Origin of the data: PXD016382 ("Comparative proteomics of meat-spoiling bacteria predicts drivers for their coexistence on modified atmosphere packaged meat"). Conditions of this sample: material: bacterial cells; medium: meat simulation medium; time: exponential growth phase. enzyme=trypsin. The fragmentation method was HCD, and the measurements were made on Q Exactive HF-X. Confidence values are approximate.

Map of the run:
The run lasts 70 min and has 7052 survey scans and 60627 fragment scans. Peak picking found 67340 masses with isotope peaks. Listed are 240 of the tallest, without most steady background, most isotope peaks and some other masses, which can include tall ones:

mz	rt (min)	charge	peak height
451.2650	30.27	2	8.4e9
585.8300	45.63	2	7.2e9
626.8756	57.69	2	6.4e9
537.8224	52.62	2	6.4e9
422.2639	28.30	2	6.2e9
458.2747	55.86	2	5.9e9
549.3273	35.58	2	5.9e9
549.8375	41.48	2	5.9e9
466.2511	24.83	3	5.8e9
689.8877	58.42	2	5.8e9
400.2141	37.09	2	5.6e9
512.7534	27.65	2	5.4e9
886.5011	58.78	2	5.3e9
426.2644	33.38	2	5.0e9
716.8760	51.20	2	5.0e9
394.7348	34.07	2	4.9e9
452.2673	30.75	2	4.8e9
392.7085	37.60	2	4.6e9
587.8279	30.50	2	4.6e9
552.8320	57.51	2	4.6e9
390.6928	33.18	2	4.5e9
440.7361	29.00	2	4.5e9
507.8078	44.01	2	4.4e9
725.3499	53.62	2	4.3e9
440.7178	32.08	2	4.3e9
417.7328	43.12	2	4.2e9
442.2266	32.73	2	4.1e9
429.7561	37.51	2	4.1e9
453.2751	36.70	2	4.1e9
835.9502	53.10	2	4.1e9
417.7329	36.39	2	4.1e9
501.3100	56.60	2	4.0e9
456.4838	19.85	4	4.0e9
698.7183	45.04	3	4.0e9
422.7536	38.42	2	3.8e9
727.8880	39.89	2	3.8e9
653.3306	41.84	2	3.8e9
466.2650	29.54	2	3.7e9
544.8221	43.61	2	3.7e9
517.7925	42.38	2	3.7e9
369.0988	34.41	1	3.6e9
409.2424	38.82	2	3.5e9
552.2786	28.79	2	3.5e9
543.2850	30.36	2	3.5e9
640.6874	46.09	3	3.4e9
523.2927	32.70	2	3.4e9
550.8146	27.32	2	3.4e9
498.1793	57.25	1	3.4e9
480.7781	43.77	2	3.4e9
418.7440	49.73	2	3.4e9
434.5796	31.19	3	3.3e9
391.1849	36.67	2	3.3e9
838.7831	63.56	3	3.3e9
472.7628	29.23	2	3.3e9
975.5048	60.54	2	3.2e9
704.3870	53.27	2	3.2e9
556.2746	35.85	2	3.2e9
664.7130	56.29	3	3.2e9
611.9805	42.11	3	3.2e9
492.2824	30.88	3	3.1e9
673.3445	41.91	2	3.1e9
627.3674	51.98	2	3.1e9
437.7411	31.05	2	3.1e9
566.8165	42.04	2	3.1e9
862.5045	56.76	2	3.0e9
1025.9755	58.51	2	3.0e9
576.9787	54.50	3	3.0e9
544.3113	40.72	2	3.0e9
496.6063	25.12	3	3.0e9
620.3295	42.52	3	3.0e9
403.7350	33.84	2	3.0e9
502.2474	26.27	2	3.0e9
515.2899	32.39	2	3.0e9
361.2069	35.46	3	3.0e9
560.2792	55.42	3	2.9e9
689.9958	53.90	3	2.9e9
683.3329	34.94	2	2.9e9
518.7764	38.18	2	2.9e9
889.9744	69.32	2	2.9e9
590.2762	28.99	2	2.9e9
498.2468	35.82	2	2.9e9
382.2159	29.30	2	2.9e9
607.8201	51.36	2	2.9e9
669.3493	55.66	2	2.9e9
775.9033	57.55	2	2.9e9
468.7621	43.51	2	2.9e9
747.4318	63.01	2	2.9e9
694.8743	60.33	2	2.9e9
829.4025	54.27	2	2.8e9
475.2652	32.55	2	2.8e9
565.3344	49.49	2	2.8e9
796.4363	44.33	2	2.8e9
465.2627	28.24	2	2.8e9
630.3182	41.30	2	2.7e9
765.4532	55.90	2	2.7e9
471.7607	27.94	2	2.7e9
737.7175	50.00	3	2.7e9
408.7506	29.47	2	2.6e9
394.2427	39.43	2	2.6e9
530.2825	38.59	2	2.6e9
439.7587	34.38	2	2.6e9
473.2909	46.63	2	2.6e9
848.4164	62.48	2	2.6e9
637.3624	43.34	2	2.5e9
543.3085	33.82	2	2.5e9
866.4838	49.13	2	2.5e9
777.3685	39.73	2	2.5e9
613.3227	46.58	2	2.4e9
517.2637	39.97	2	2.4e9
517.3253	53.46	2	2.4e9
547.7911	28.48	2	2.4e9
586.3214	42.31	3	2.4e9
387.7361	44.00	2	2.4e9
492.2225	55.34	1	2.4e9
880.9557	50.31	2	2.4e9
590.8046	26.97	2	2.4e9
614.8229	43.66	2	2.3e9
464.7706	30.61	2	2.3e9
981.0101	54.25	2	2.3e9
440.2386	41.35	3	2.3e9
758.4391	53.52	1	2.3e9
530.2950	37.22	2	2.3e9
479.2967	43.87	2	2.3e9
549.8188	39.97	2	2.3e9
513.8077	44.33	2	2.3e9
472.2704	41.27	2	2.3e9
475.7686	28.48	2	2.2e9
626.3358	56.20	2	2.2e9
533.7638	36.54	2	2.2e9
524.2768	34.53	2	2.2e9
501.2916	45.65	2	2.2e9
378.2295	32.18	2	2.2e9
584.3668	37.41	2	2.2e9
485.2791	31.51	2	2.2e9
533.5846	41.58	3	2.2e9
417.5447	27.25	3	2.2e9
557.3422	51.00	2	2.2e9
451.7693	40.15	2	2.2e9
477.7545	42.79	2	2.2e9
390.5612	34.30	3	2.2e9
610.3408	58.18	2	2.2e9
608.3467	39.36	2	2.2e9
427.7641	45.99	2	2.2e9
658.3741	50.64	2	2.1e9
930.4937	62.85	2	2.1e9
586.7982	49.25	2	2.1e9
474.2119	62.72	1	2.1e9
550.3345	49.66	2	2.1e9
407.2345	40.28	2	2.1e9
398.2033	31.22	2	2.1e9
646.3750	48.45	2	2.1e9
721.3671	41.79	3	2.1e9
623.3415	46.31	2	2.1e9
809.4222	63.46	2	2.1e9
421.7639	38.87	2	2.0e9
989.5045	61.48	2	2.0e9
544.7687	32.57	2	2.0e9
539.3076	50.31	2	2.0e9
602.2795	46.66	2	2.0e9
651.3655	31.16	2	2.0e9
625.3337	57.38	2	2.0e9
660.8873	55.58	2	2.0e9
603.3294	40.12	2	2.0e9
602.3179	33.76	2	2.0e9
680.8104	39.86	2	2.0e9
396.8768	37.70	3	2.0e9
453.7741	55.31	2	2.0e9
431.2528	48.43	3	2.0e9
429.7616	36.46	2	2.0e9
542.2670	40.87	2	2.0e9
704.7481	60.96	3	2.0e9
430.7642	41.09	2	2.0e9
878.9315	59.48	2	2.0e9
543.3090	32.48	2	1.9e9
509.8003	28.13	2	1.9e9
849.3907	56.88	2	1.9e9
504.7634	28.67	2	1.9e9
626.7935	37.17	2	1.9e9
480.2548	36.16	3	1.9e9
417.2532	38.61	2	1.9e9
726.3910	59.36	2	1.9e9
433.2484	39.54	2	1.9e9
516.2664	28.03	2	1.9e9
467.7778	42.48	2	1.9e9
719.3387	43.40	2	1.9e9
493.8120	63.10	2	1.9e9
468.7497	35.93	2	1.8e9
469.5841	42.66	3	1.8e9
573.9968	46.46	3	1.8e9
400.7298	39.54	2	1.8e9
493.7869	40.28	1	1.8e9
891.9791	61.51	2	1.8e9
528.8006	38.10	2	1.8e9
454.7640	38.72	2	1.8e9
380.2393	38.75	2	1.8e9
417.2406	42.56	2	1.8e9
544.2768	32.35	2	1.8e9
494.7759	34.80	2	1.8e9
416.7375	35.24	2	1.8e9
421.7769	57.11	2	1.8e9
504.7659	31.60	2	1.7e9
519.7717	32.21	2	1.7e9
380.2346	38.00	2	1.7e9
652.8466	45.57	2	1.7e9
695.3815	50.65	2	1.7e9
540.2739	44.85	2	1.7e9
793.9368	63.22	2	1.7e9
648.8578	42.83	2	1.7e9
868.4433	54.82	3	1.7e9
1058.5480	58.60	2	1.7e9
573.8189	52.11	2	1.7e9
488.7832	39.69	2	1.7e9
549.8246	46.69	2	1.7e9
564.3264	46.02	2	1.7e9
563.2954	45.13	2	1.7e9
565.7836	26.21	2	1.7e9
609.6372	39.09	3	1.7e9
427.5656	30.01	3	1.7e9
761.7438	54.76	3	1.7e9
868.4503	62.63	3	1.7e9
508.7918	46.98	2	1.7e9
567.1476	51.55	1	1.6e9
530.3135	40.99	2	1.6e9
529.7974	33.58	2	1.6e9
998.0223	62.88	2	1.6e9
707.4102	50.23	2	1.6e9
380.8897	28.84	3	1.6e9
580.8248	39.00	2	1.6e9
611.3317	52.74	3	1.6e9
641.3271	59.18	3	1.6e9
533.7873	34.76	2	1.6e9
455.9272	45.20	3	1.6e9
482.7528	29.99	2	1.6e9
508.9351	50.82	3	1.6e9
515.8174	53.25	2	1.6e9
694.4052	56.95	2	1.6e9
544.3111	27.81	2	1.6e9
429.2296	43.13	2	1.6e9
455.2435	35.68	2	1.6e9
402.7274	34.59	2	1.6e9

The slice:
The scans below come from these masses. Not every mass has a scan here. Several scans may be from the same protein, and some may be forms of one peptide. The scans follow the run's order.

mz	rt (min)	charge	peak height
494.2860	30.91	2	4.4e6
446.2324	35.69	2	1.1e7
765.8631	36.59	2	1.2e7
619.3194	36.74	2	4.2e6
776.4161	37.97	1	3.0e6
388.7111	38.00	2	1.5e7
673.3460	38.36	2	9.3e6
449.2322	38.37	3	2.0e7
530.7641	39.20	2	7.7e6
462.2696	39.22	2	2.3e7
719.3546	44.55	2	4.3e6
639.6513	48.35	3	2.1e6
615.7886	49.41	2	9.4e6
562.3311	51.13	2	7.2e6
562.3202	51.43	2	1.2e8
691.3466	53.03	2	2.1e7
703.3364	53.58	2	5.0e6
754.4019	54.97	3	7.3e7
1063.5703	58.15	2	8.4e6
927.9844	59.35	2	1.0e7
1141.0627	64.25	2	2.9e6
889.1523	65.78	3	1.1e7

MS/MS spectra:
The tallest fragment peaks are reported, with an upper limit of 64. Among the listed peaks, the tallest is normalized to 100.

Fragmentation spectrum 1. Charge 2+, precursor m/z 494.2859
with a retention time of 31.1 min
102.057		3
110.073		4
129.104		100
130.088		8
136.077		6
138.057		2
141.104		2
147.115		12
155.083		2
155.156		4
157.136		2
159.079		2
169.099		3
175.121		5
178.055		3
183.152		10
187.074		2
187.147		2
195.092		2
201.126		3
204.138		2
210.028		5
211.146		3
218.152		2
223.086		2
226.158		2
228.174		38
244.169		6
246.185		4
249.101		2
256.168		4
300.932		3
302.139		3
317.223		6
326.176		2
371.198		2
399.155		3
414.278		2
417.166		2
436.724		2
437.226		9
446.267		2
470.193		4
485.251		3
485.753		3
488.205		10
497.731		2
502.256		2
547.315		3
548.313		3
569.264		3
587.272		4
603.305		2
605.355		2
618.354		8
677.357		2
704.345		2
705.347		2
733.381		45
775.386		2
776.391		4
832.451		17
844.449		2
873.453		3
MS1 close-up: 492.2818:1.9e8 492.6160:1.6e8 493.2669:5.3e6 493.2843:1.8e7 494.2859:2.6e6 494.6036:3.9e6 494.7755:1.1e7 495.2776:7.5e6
Sequence: no reliable match

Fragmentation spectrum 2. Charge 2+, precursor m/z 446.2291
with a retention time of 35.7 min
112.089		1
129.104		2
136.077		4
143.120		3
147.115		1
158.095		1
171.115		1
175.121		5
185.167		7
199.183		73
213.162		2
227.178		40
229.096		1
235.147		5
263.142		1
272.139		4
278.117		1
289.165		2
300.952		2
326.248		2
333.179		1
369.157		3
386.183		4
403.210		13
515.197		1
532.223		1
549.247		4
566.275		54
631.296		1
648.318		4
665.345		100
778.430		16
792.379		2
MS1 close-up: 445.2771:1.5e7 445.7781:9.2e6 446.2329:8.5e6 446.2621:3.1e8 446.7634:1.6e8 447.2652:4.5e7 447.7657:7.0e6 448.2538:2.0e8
Sequence: no reliable match

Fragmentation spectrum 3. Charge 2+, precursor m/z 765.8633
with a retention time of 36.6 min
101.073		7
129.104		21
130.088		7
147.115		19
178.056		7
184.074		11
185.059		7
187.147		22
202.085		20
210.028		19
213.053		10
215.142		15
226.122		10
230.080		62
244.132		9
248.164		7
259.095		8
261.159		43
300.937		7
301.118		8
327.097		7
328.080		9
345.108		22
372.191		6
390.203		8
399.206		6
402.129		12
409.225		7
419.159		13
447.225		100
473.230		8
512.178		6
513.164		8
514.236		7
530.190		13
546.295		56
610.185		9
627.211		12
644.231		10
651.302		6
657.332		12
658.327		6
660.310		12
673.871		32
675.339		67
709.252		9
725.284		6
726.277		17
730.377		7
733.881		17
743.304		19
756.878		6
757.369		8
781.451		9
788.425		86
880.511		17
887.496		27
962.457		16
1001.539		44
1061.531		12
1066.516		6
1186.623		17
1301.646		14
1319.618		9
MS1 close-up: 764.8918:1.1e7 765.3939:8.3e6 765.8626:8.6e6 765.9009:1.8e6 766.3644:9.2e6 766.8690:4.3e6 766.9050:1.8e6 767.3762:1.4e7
Sequence: NDDGQNVIEVGENK
Estimated confidence: confident, 99%
Source protein: Glycoside hydrolase family 43 protein (KII88_05130, A0AB35FZQ4)
Peak identities:
y1 147.115
y2 261.159
y3 390.203
y4 447.225
y5 546.295
y6 675.339
y7 788.425
y8 887.496
y9 1001.539
y11 1186.623
y12 1301.646
b2 230.080
b3 345.108
b4 402.129
b5 530.190
b6 644.231
b7 743.304
y1-H2O 129.104
y1-NH3 130.088
y2-NH3 244.132
y3-H2O 372.191
y6-H2O 657.332
b2-NH3 213.053
b3-H2O 327.097
b3-NH3 328.080
b5-H2O 512.178
b5-NH3 513.164
b6-NH3 627.211
b7-NH3 726.277
a2 202.085
int(DGQ) 301.118
int(GQNV) 399.206
imm Q 101.073

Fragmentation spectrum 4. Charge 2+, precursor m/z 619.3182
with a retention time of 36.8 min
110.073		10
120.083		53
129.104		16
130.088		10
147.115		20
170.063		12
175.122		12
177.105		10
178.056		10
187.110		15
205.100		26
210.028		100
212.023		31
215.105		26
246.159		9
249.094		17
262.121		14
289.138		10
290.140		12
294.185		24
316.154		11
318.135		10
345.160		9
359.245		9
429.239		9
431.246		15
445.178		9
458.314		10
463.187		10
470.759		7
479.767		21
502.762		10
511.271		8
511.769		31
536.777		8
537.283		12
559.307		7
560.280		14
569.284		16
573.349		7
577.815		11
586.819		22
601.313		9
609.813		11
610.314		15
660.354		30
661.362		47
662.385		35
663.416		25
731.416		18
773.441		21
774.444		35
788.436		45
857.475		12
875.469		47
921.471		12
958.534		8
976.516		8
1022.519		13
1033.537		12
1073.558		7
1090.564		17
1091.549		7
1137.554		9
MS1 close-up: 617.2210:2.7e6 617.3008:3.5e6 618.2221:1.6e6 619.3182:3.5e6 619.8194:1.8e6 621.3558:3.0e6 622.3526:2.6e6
Sequence: FGGTSGGTDVIAR
Estimated confidence: confident, 99%
Source protein: YitT family protein (KII88_06285, A0AB35G0M0)
Peak identities:
y1 175.122
y2 246.159
y3 359.245
y4 458.314
y5 573.349
y7 731.416
y8 788.436
y9 875.469
y10 976.516
y11 1033.537
y12 1090.564
b2 205.100
b3 262.121
y12-H2O++ 536.777
b4-H2O 345.160
a2 177.105
prec-H2O++ 610.314
int(TDV) 316.154
int(TDVI) 429.239
imm F 120.083

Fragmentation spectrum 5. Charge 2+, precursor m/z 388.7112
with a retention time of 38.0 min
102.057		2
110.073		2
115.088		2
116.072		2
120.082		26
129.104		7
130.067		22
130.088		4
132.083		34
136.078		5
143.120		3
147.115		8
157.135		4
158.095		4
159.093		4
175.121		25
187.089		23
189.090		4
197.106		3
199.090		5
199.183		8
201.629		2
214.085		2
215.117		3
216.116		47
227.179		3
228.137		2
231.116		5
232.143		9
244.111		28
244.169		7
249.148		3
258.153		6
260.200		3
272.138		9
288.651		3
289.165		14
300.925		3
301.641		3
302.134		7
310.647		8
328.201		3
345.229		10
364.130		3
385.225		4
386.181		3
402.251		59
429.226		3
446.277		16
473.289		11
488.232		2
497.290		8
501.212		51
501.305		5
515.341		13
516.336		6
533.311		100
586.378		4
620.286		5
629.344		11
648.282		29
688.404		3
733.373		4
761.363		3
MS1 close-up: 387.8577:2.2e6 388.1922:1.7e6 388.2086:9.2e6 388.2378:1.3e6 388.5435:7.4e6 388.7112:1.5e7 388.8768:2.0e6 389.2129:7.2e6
Sequence: GWSTLGR
Estimated confidence: confident, 99%
Source protein: Glycoside hydrolase family 43 protein (KII88_05130, A0AB35FZQ4)
Peak identities:
y1 175.121
y2 232.143
y3 345.229
y4 446.277
y5 533.311
b2 244.111
y1-NH3 158.095
y2-NH3 215.117
y3-NH3 328.201
y5-H2O++ 258.153
a2 216.116
imm W 159.093
Likely also present: GRGDDFIINR, charge 3, m/z 388.21; its peaks: y2 289.165, b4 386.181, y3 402.251, b5 501.212, b6 648.282, b7 761.363

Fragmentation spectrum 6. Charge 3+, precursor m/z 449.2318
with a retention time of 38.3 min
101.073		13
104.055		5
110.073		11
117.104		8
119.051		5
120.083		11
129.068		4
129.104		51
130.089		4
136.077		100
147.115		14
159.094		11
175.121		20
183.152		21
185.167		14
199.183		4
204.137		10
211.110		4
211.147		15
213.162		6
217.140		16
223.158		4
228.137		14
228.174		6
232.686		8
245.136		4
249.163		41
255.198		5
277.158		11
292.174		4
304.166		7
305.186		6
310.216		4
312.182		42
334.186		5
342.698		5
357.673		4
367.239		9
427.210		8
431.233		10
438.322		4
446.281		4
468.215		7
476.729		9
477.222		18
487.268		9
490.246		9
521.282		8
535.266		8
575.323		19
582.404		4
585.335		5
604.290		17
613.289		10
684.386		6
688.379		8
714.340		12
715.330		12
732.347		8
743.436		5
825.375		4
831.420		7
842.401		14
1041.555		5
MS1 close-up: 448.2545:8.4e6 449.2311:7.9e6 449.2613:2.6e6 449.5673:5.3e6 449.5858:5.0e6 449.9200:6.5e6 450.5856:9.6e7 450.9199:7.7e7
Sequence: YLVQQTWDHR
Estimated confidence: confident, 99%
Source protein: Glycoside hydrolase family 43 protein (KII88_05130, A0AB35FZQ4)
Peak identities:
y1 175.121
y2 312.182
y3 427.210
y4 613.289
y5 714.340
y5++ 357.673
y6 842.401
y8++ 535.266
b2 277.158
y6-NH3 825.375
y7-H2O++ 476.729
y7-NH3++ 477.222
a2 249.163
int(LV-CO) 185.167
int(LV) 213.162
int(VQ) 228.137
imm Q 101.073
imm H 110.073
imm Y 136.077
imm W 159.094

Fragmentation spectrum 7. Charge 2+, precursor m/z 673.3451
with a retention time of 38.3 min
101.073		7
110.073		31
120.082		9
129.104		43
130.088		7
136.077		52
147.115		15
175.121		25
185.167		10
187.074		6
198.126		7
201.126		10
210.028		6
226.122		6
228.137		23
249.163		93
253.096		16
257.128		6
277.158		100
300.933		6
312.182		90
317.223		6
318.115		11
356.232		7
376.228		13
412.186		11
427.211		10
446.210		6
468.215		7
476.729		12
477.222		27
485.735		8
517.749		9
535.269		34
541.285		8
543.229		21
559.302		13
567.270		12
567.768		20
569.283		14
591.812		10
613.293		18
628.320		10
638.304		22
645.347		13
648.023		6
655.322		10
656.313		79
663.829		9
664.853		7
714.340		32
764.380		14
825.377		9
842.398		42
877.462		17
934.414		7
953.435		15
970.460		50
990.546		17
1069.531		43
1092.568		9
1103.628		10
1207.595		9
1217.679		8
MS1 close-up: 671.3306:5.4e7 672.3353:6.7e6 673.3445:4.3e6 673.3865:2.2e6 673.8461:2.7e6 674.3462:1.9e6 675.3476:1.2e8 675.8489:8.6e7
Same neutral mass as scan 6, at another charge and at about the same time. The peaks in common include scan 6's b2, y1, y2, y3, y4, y5, y6 and y8++.
Sequence: YLVQQTWDHR
Estimated confidence: confident, 99%
Source protein: Glycoside hydrolase family 43 protein (KII88_05130, A0AB35FZQ4)
Peak identities:
y1 175.121
y2 312.182
y3 427.211
y4 613.293
y5 714.340
y6 842.398
y7 970.460
y7++ 485.735
y8 1069.531
y8++ 535.269
y9++ 591.812
b2 277.158
b3 376.228
y6-NH3 825.377
y7-NH3 953.435
y7-H2O++ 476.729
y7-NH3++ 477.222
a2 249.163
int(VQ) 228.137
int(DH) 253.096
int(QQ) 257.128
imm Q 101.073
imm H 110.073
imm Y 136.077

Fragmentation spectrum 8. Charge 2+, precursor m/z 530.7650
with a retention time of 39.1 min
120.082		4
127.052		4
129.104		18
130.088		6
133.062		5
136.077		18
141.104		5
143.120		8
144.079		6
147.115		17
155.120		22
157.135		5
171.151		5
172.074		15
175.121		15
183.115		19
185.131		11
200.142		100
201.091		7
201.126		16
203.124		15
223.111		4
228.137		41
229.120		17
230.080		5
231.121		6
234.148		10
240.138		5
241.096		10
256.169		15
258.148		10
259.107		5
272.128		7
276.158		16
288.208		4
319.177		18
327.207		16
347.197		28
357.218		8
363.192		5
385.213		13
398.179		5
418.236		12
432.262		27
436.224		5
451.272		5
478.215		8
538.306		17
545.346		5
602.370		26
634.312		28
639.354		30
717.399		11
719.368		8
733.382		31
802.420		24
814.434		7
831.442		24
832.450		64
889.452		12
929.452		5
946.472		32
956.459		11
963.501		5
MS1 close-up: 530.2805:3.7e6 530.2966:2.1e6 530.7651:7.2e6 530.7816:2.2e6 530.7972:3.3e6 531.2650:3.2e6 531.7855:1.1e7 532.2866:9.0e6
Sequence: NGSYTSYLR
Estimated confidence: confident, 99%
Source protein: Glycoside hydrolase family 43 protein (KII88_05130, A0AB35FZQ4)
Peak identities:
y1 175.121
y2 288.208
y3 451.272
y4 538.306
y5 639.354
y6 802.420
y7 889.452
y8 946.472
b2 172.074
b3 259.107
y7-H2O++ 436.224
y8-NH3 929.452
b3-H2O 241.096
a2 144.079
imm Y 136.077
Likely also present: IDNDGILGSR, charge 2, m/z 530.28; its peaks: b2 229.120, y3 319.177, y4 432.262, y5 545.346, y6 602.370, y7 717.399, y8 831.442

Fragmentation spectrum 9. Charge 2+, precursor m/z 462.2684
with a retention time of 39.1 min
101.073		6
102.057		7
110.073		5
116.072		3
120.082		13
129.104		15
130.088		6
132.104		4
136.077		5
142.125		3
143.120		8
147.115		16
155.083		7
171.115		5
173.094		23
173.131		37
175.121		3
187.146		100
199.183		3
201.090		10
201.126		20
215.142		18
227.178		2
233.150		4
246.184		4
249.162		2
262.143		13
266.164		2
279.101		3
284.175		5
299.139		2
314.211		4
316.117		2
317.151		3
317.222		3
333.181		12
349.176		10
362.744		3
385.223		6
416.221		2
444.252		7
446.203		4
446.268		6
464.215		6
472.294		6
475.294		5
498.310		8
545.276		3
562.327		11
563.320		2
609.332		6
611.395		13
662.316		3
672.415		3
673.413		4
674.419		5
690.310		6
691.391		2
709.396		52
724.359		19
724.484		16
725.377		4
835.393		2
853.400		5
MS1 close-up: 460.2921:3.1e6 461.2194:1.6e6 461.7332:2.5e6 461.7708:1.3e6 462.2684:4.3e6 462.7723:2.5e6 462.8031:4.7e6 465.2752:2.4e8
Sequence: TIFSGTAVK
Estimated confidence: confident, 99%
Source protein: Glycoside hydrolase family 43 protein (KII88_05130, A0AB35FZQ4)
Peak identities:
y1 147.115
y2 246.184
y3 317.222
y5 475.294
y6 562.327
y7 709.396
b2 215.142
y1-H2O 129.104
y1-NH3 130.088
y4-NH3++ 201.126
y7-H2O 691.391
a2 187.146
int(AV-CO) 143.120
int(TA-H2O) 155.083
int(AV) 171.115
int(TA) 173.094
int(SGTA) 317.151
imm F 120.082
Likely also present: SIILITHK, charge 2, m/z 462.80; its peaks: y2 284.175, b3 314.211, y3 385.223, y4 498.310, y5 611.395, y6 724.484

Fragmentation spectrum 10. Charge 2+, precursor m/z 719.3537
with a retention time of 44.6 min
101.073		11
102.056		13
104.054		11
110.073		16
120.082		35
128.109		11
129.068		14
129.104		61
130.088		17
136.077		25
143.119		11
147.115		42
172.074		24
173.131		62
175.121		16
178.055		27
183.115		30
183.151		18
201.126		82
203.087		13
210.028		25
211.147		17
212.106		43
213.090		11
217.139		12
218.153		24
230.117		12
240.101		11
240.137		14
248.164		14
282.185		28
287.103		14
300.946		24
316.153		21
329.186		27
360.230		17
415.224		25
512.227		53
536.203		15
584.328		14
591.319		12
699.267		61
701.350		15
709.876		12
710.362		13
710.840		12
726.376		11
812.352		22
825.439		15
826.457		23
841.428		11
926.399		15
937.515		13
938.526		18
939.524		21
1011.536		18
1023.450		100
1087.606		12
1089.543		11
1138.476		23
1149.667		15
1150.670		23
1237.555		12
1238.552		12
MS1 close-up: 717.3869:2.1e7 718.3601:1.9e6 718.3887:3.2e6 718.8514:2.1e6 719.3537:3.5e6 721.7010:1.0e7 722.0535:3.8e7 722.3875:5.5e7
Sequence: unidentified

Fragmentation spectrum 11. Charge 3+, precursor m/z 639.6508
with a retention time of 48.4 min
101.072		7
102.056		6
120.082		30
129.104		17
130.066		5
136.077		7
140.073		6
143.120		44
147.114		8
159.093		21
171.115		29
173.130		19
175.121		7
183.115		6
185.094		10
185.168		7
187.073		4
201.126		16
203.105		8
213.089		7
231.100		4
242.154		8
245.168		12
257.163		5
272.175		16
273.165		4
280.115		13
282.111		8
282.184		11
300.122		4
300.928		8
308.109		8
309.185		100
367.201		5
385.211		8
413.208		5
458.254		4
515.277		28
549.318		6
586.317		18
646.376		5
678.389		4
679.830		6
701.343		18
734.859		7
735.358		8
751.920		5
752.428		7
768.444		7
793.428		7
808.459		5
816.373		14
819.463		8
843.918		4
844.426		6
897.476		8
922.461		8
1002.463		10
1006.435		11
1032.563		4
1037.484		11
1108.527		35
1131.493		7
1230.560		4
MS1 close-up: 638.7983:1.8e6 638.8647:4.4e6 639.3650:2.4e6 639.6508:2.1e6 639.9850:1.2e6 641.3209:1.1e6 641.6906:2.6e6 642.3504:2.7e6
Sequence: ETSIQKVEWDDAGWPR
Estimated confidence: confident, 99%
Source protein: Glycoside hydrolase family 43 protein (KII88_05130, A0AB35FZQ4)
Peak identities:
y1 175.121
y2 272.175
y3 458.254
y4 515.277
y5 586.317
y6 701.343
y7 816.373
y8 1002.463
y9 1131.493
y10 1230.560
y11++ 679.830
y14++ 843.918
b2 231.100
y12-H2O++ 734.859
y12-NH3++ 735.358
b2-H2O 213.089
b3-H2O 300.122
b4-H2O 413.208
b7-H2O 768.444
b7-NH3++ 385.211
b8-H2O 897.476
a1 102.056
a2 203.105
imm Q 101.072
imm W 159.093
y14++ M+1 844.426
Likely also present: AVADEDFEAALK, charge 2, m/z 639.82; its peaks: y1 147.114, b2 171.115, b3 242.154, y6 678.389, y8 922.461, y9 1037.484, y10 1108.527

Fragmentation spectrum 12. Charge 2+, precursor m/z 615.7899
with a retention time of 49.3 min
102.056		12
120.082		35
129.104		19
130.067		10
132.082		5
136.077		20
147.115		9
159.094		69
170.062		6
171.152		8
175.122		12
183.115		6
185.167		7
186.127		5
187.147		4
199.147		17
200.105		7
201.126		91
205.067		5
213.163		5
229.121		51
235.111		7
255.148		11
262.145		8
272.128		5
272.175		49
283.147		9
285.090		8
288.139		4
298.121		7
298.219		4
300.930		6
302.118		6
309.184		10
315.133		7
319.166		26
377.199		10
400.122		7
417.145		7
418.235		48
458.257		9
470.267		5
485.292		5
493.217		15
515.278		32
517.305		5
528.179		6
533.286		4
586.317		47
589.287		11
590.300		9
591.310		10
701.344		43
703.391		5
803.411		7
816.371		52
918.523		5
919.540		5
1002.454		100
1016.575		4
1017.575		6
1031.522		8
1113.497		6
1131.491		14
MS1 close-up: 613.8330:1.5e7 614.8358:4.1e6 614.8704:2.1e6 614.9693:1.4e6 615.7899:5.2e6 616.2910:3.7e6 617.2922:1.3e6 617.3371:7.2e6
Compared with scan 11, this peptide measures about 686.37 Da lighter. Recurring here: that scan's y2, y3, y4, y5, y6, y7, y8 and y9.
Sequence: VEWDDAGWPR
Estimated confidence: confident, 99%
Source protein: Glycoside hydrolase family 43 protein (KII88_05130, A0AB35FZQ4)
Peak identities:
y1 175.122
y2 272.175
y3 458.257
y4 515.278
y5 586.317
y6 701.344
y7 816.371
y8 1002.454
y9 1131.491
b2 229.121
y2-NH3 255.148
y8-NH3++ 493.217
y9-H2O 1113.497
a2 201.126
int(WD) 302.118
int(WDD) 417.145
imm E 102.056
imm W 159.094

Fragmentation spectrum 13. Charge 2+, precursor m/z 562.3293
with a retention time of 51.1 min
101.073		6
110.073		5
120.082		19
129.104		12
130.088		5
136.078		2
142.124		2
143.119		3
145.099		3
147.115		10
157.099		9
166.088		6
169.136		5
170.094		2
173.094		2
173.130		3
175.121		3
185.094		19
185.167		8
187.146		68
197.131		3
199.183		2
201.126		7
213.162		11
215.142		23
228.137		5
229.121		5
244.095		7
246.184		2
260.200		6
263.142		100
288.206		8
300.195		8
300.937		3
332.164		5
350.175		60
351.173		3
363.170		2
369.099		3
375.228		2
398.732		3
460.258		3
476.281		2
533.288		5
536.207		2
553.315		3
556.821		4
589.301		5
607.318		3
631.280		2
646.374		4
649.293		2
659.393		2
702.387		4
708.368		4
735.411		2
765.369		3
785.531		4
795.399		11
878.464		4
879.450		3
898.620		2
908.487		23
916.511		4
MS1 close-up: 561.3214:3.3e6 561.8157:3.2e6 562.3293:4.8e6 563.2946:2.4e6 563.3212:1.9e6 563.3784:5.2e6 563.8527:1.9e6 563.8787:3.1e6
Sequence: DLVHWNLVK
Estimated confidence: fairly confident, 90%
Source protein: Glycoside hydrolase family 43 protein (KII88_05130, A0AB35FZQ4)
Peak identities:
y1 147.115
y2 246.184
y5 659.393
y6++ 398.732
b2 229.121
b7 878.464
y1-H2O 129.104
y1-NH3 130.088
a2 201.126
a3 300.195
prec-H2O++ 553.315
imm H 110.073
Likely also present: TILSTMTDIK, charge 2, m/z 561.81; its peaks: b2 215.142, y2 260.200, y3 375.228, y4 476.281, y5 607.318, y6 708.368, y7 795.399, y8 908.487

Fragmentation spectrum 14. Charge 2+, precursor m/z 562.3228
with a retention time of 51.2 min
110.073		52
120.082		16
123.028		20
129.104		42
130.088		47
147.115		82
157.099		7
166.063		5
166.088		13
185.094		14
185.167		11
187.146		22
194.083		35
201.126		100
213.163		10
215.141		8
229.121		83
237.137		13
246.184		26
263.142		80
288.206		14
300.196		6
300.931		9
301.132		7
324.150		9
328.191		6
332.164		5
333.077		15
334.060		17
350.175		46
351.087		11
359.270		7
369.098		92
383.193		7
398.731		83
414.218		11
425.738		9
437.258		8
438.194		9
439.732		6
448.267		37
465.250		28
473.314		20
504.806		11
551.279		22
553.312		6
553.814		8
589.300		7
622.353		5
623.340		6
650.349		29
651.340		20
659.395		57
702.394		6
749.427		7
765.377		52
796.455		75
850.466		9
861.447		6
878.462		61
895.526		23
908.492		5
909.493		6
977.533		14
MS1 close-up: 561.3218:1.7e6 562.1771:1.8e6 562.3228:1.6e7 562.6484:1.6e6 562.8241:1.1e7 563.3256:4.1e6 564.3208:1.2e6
Same precursor as scan 13 and at about the same time. Recurring here: scan 13's b2, b7, y1, y2, y5 and y6++.
Sequence: DLVHWNLVK
Estimated confidence: confident, 99%
Source protein: Glycoside hydrolase family 43 protein (KII88_05130, A0AB35FZQ4)
Peak identities:
y1 147.115
y2 246.184
y3 359.270
y4 473.314
y5 659.395
y6 796.455
y6++ 398.731
y7 895.526
y7++ 448.267
y8++ 504.806
b2 229.121
b3 328.191
b4 465.250
b6 765.377
b6++ 383.193
b7 878.462
b7++ 439.732
b8 977.533
y1-H2O 129.104
y1-NH3 130.088
a2 201.126
a3 300.196
a4 437.258
a7 850.466
prec-H2O++ 553.312
prec-NH3++ 553.814
int(LV-CO) 185.167
int(LV) 213.163
int(VH) 237.137
int(WN) 301.132
int(HW) 324.150
int(WNL) 414.218
int(HWN) 438.194
int(HWNL) 551.279
imm H 110.073

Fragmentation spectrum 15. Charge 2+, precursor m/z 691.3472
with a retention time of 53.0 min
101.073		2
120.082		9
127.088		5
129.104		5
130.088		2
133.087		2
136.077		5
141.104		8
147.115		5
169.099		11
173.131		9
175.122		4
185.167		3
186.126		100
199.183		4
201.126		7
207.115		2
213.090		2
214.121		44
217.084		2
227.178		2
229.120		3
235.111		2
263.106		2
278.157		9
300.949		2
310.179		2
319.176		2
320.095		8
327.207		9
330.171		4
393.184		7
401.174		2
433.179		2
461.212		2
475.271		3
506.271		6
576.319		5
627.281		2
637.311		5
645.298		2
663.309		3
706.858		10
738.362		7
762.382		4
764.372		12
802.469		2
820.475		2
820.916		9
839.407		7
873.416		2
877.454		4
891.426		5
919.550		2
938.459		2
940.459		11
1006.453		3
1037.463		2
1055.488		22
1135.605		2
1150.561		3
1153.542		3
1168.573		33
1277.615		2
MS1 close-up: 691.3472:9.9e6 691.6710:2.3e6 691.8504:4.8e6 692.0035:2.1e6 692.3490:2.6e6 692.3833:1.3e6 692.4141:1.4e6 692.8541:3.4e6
Sequence: NVLDTTTMLDMK
Estimated confidence: confident, 99%
Source protein: Glycoside hydrolase family 43 protein (KII88_05130, A0AB35FZQ4)
Peak identities:
y1 147.115
y2 278.157
y3 393.184
y4 506.271
y5 637.311
y6 738.362
y7 839.407
y8 940.459
y9 1055.488
y10 1168.573
b2 214.121
b3 327.207
y1-H2O 129.104
y1-NH3 130.088
y10-H2O 1150.561
b3-NH3 310.179
a2 186.126
int(LD-CO) 201.126
int(DT) 217.084
int(LD) 229.120
int(LDT) 330.171
int(TMLD) 461.212

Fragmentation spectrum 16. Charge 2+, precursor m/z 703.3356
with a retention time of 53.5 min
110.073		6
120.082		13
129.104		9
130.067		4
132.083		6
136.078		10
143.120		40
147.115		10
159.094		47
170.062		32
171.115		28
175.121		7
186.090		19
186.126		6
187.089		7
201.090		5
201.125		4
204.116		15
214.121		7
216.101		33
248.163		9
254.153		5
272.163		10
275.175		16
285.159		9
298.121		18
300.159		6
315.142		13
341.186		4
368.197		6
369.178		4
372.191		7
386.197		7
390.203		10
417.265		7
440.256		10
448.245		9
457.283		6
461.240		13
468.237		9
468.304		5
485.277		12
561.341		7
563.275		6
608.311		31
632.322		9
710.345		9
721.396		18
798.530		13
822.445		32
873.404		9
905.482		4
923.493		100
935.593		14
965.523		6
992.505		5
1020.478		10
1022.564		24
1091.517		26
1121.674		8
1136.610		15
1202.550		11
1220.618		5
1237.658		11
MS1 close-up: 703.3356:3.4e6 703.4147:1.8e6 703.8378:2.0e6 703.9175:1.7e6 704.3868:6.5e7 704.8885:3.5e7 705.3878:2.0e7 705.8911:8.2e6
Sequence: WQAFYFDAETK
Estimated confidence: confident, 99%
Source protein: Glycoside hydrolase family 43 protein (KII88_05130, A0AB35FZQ4)
Peak identities:
y1 147.115
y2 248.163
y4 448.245
y5 563.275
y6 710.345
y7 873.404
y8 1020.478
y9 1091.517
y1-H2O 129.104
y10-NH3 1202.550
b2-NH3 298.121
imm F 120.082
imm Y 136.078
imm W 159.094

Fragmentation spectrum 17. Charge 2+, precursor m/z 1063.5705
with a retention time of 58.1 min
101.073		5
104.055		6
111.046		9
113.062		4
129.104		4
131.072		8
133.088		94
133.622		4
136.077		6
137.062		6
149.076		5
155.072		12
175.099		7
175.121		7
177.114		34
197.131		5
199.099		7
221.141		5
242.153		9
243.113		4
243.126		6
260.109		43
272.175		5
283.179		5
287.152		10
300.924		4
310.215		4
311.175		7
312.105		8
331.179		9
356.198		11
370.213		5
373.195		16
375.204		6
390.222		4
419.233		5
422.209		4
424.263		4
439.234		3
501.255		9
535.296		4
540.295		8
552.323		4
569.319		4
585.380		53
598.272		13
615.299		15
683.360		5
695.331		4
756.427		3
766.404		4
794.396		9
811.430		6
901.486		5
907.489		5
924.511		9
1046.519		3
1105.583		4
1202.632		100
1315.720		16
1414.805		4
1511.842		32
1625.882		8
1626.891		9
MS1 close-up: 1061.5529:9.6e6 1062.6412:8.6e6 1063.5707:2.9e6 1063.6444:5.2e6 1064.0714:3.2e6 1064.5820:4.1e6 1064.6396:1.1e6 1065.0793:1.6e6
Sequence: MQIQNPVLPGFNSDPSIIR
Estimated confidence: confident, 99%
Source protein: Glycoside hydrolase family 43 protein (KII88_05130, A0AB35FZQ4)
Peak identities:
y1 175.121
y5 585.380
y8 901.486
y10 1105.583
y11 1202.632
y12 1315.720
y14 1511.842
y14++ 756.427
y15 1625.882
b2 260.109
b3 373.195
b4 501.255
b5 615.299
b7 811.430
b8 924.511
b5-NH3 598.272
b6-NH3 695.331
b7-NH3 794.396
b8-NH3 907.489
int(PV) 197.131
int(QI) 242.153
int(QN) 243.113
int(PVL) 310.215
int(NPV) 311.175
int(IQN) 356.198
int(QIQ) 370.213
int(NPVL) 424.263
int(QNPV) 439.234
imm Q 101.073
imm M 104.055
y15 M+1 1626.891

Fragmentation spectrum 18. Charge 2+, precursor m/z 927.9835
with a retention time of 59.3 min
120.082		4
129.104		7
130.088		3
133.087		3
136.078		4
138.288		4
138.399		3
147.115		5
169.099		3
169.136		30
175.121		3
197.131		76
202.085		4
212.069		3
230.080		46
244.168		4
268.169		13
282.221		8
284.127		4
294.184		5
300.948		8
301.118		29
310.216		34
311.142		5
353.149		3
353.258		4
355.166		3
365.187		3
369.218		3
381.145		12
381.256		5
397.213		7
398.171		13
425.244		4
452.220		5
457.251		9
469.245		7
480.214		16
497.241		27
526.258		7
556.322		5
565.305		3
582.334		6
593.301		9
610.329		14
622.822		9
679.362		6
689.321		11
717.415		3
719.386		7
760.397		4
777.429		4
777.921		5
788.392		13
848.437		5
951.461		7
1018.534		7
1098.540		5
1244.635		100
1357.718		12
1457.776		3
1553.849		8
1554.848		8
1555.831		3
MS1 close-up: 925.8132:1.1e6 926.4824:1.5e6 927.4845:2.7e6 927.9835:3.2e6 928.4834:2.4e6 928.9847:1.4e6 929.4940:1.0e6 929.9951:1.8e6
Sequence: DNAPVIPEGIEYVYFK selected as M+1
Estimated confidence: confident, 99%
Source protein: Glycoside hydrolase family 43 protein (KII88_05130, A0AB35FZQ4)
Peak identities:
y1 147.115
y2 294.184
y3 457.251
y4 556.322
y5 719.386
y6 848.437
y8 1018.534
y10 1244.635
y10++ 622.822
y11 1357.718
y11++ 679.362
y13 1553.849
y13++ 777.429
b2 230.080
b3 301.118
b4 398.171
b5 497.241
b6 610.329
y1-H2O 129.104
y1-NH3 130.088
b2-H2O 212.069
b4-NH3 381.145
b5-NH3 480.214
b6-NH3 593.301
a2 202.085
a5 469.245
a6 582.334
int(AP) 169.099
int(PV-CO) 169.136
int(PV) 197.131
int(APV) 268.169
int(PEG) 284.127
int(PVI) 310.216
int(YF) 311.142
int(APVI) 381.256
int(IPEG) 397.213
int(PEGIE) 526.258
int(PEGIEY) 689.321
imm F 120.082
imm Y 136.078
y13 M+1 1554.848

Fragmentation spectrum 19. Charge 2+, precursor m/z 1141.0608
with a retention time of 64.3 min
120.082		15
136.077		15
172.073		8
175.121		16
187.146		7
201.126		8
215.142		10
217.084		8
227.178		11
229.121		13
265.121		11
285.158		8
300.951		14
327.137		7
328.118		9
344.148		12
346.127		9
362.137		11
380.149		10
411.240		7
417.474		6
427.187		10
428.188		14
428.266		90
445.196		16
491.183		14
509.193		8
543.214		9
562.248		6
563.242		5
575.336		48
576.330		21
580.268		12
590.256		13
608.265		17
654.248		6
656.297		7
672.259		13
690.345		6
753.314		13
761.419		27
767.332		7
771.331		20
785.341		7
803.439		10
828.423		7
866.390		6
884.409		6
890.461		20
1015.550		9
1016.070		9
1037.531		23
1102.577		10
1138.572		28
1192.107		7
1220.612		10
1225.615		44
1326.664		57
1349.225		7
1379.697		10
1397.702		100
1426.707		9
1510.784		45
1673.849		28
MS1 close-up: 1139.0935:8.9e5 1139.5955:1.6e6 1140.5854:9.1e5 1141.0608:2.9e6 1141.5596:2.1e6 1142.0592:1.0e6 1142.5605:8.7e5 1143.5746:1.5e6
Sequence: VEDTYYIATSTFEWFPGVR
Estimated confidence: confident, 99%
Source protein: Glycoside hydrolase family 43 protein (KII88_05130, A0AB35FZQ4)
Peak identities:
y1 175.121
y4 428.266
y5 575.336
y6 761.419
y7 890.461
y8 1037.531
y9 1138.572
y10 1225.615
y11 1326.664
y12 1397.702
y13 1510.784
y14 1673.849
b2 229.121
b3 344.148
b4 445.196
b5 608.265
b6 771.331
b7 884.409
y4-NH3 411.240
y12-H2O 1379.697
y12-H2O++ 690.345
y14-H2O++ 828.423
b4-H2O 427.187
b5-H2O 590.256
b6-H2O 753.314
a2 201.126
a5 580.268
int(DT) 217.084
int(TY) 265.121
int(YY) 327.137
int(EDT-H2O) 328.118
int(EDT) 346.127
int(DTY-H2O) 362.137
int(DTY) 380.149
int(TYY) 428.188
int(EDTY) 509.193
int(DTYY) 543.214
imm F 120.082
imm Y 136.077

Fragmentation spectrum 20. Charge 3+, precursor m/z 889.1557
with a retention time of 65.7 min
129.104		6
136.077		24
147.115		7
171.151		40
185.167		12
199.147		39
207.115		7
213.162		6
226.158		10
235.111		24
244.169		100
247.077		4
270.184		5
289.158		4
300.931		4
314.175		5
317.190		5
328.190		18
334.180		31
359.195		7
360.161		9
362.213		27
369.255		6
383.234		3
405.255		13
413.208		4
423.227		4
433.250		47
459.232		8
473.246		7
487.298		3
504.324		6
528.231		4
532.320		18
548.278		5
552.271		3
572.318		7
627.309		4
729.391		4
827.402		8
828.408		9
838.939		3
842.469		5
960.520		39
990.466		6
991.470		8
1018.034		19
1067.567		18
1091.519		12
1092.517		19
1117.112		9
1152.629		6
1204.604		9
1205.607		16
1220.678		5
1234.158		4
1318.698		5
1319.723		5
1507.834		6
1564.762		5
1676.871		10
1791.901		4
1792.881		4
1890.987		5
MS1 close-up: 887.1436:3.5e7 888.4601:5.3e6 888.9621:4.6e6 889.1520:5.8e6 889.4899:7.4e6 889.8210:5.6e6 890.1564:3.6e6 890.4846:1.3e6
Sequence: VVYAVVDPSEVSTVQHIIQEIDPK
Estimated confidence: confident, 99%
Source protein: YitT family protein (KII88_06285, A0AB35G0M0)
Peak identities:
y1 147.115
y2 244.169
y3 359.195
y6 729.391
y7 842.469
y10 1220.678
y13 1507.834
y17++ 960.520
y18++ 1018.034
y19++ 1067.567
y20++ 1117.112
y21++ 1152.629
y22++ 1234.158
b2 199.147
b3 362.213
b4 433.250
b5 532.320
y1-H2O 129.104
y2-H2O 226.158
a2 171.151
a4 405.255
a5 504.324
int(YA-CO) 207.115
int(YA) 235.111
int(AVV) 270.184
int(VVD) 314.175
int(VYA) 334.180
int(PSEV) 413.208
imm Y 136.077
Likely also present: LVDMLITYGFAEFEK, charge 2, m/z 888.46; its peaks: b2 213.162, b3 328.190, y3 423.227, b4 459.232, y4 552.271, b5 572.318, y7 827.402, y8 990.466, y9 1091.519, y10 1204.604

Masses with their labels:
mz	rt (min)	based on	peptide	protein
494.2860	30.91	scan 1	unknown	-
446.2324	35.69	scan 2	unknown	-
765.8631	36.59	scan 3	NDDGQNVIEVGENK	Glycoside hydrolase family 43 protein (A0AB35FZQ4)
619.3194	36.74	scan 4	FGGTSGGTDVIAR	YitT family protein (A0AB35G0M0)
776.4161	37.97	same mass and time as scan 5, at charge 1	GWSTLGR	Glycoside hydrolase family 43 protein (A0AB35FZQ4)
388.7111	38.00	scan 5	GWSTLGR	Glycoside hydrolase family 43 protein (A0AB35FZQ4)
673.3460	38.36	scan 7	YLVQQTWDHR	Glycoside hydrolase family 43 protein (A0AB35FZQ4)
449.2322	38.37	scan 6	YLVQQTWDHR	Glycoside hydrolase family 43 protein (A0AB35FZQ4)
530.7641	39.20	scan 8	NGSYTSYLR	Glycoside hydrolase family 43 protein (A0AB35FZQ4)
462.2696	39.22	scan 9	TIFSGTAVK	Glycoside hydrolase family 43 protein (A0AB35FZQ4)
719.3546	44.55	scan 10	unknown	-
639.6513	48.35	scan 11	ETSIQKVEWDDAGWPR	Glycoside hydrolase family 43 protein (A0AB35FZQ4)
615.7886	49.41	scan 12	VEWDDAGWPR	Glycoside hydrolase family 43 protein (A0AB35FZQ4)
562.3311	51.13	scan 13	DLVHWNLVK	Glycoside hydrolase family 43 protein (A0AB35FZQ4)
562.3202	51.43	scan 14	DLVHWNLVK	Glycoside hydrolase family 43 protein (A0AB35FZQ4)
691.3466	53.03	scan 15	NVLDTTTMLDMK	Glycoside hydrolase family 43 protein (A0AB35FZQ4)
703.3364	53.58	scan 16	WQAFYFDAETK	Glycoside hydrolase family 43 protein (A0AB35FZQ4)
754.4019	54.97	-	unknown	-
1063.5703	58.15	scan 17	MQIQNPVLPGFNSDPSIIR	Glycoside hydrolase family 43 protein (A0AB35FZQ4)
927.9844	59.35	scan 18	DNAPVIPEGIEYVYFK selected as M+1	Glycoside hydrolase family 43 protein (A0AB35FZQ4)
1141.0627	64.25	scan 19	VEDTYYIATSTFEWFPGVR	Glycoside hydrolase family 43 protein (A0AB35FZQ4)
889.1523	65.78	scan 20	VVYAVVDPSEVSTVQHIIQEIDPK	YitT family protein (A0AB35G0M0)

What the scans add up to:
- Scans 3, 5, 6, 7, 8, 9, 11, 12, 13, 14, 15, 16, 17, 18 and 19: 13 peptides of Glycoside hydrolase family 43 protein (KII88_05130, A0AB35FZQ4). These scans cover residues 1-38, 44-64, 139-148, 176-184, 283-305, 386-396, 427-440 and 445-469 of its 562 residues.
- Scans 4 and 20: 2 peptides of YitT family protein (KII88_06285, A0AB35G0M0). These scans cover residues 132-144 and 243-266 of its 294 residues.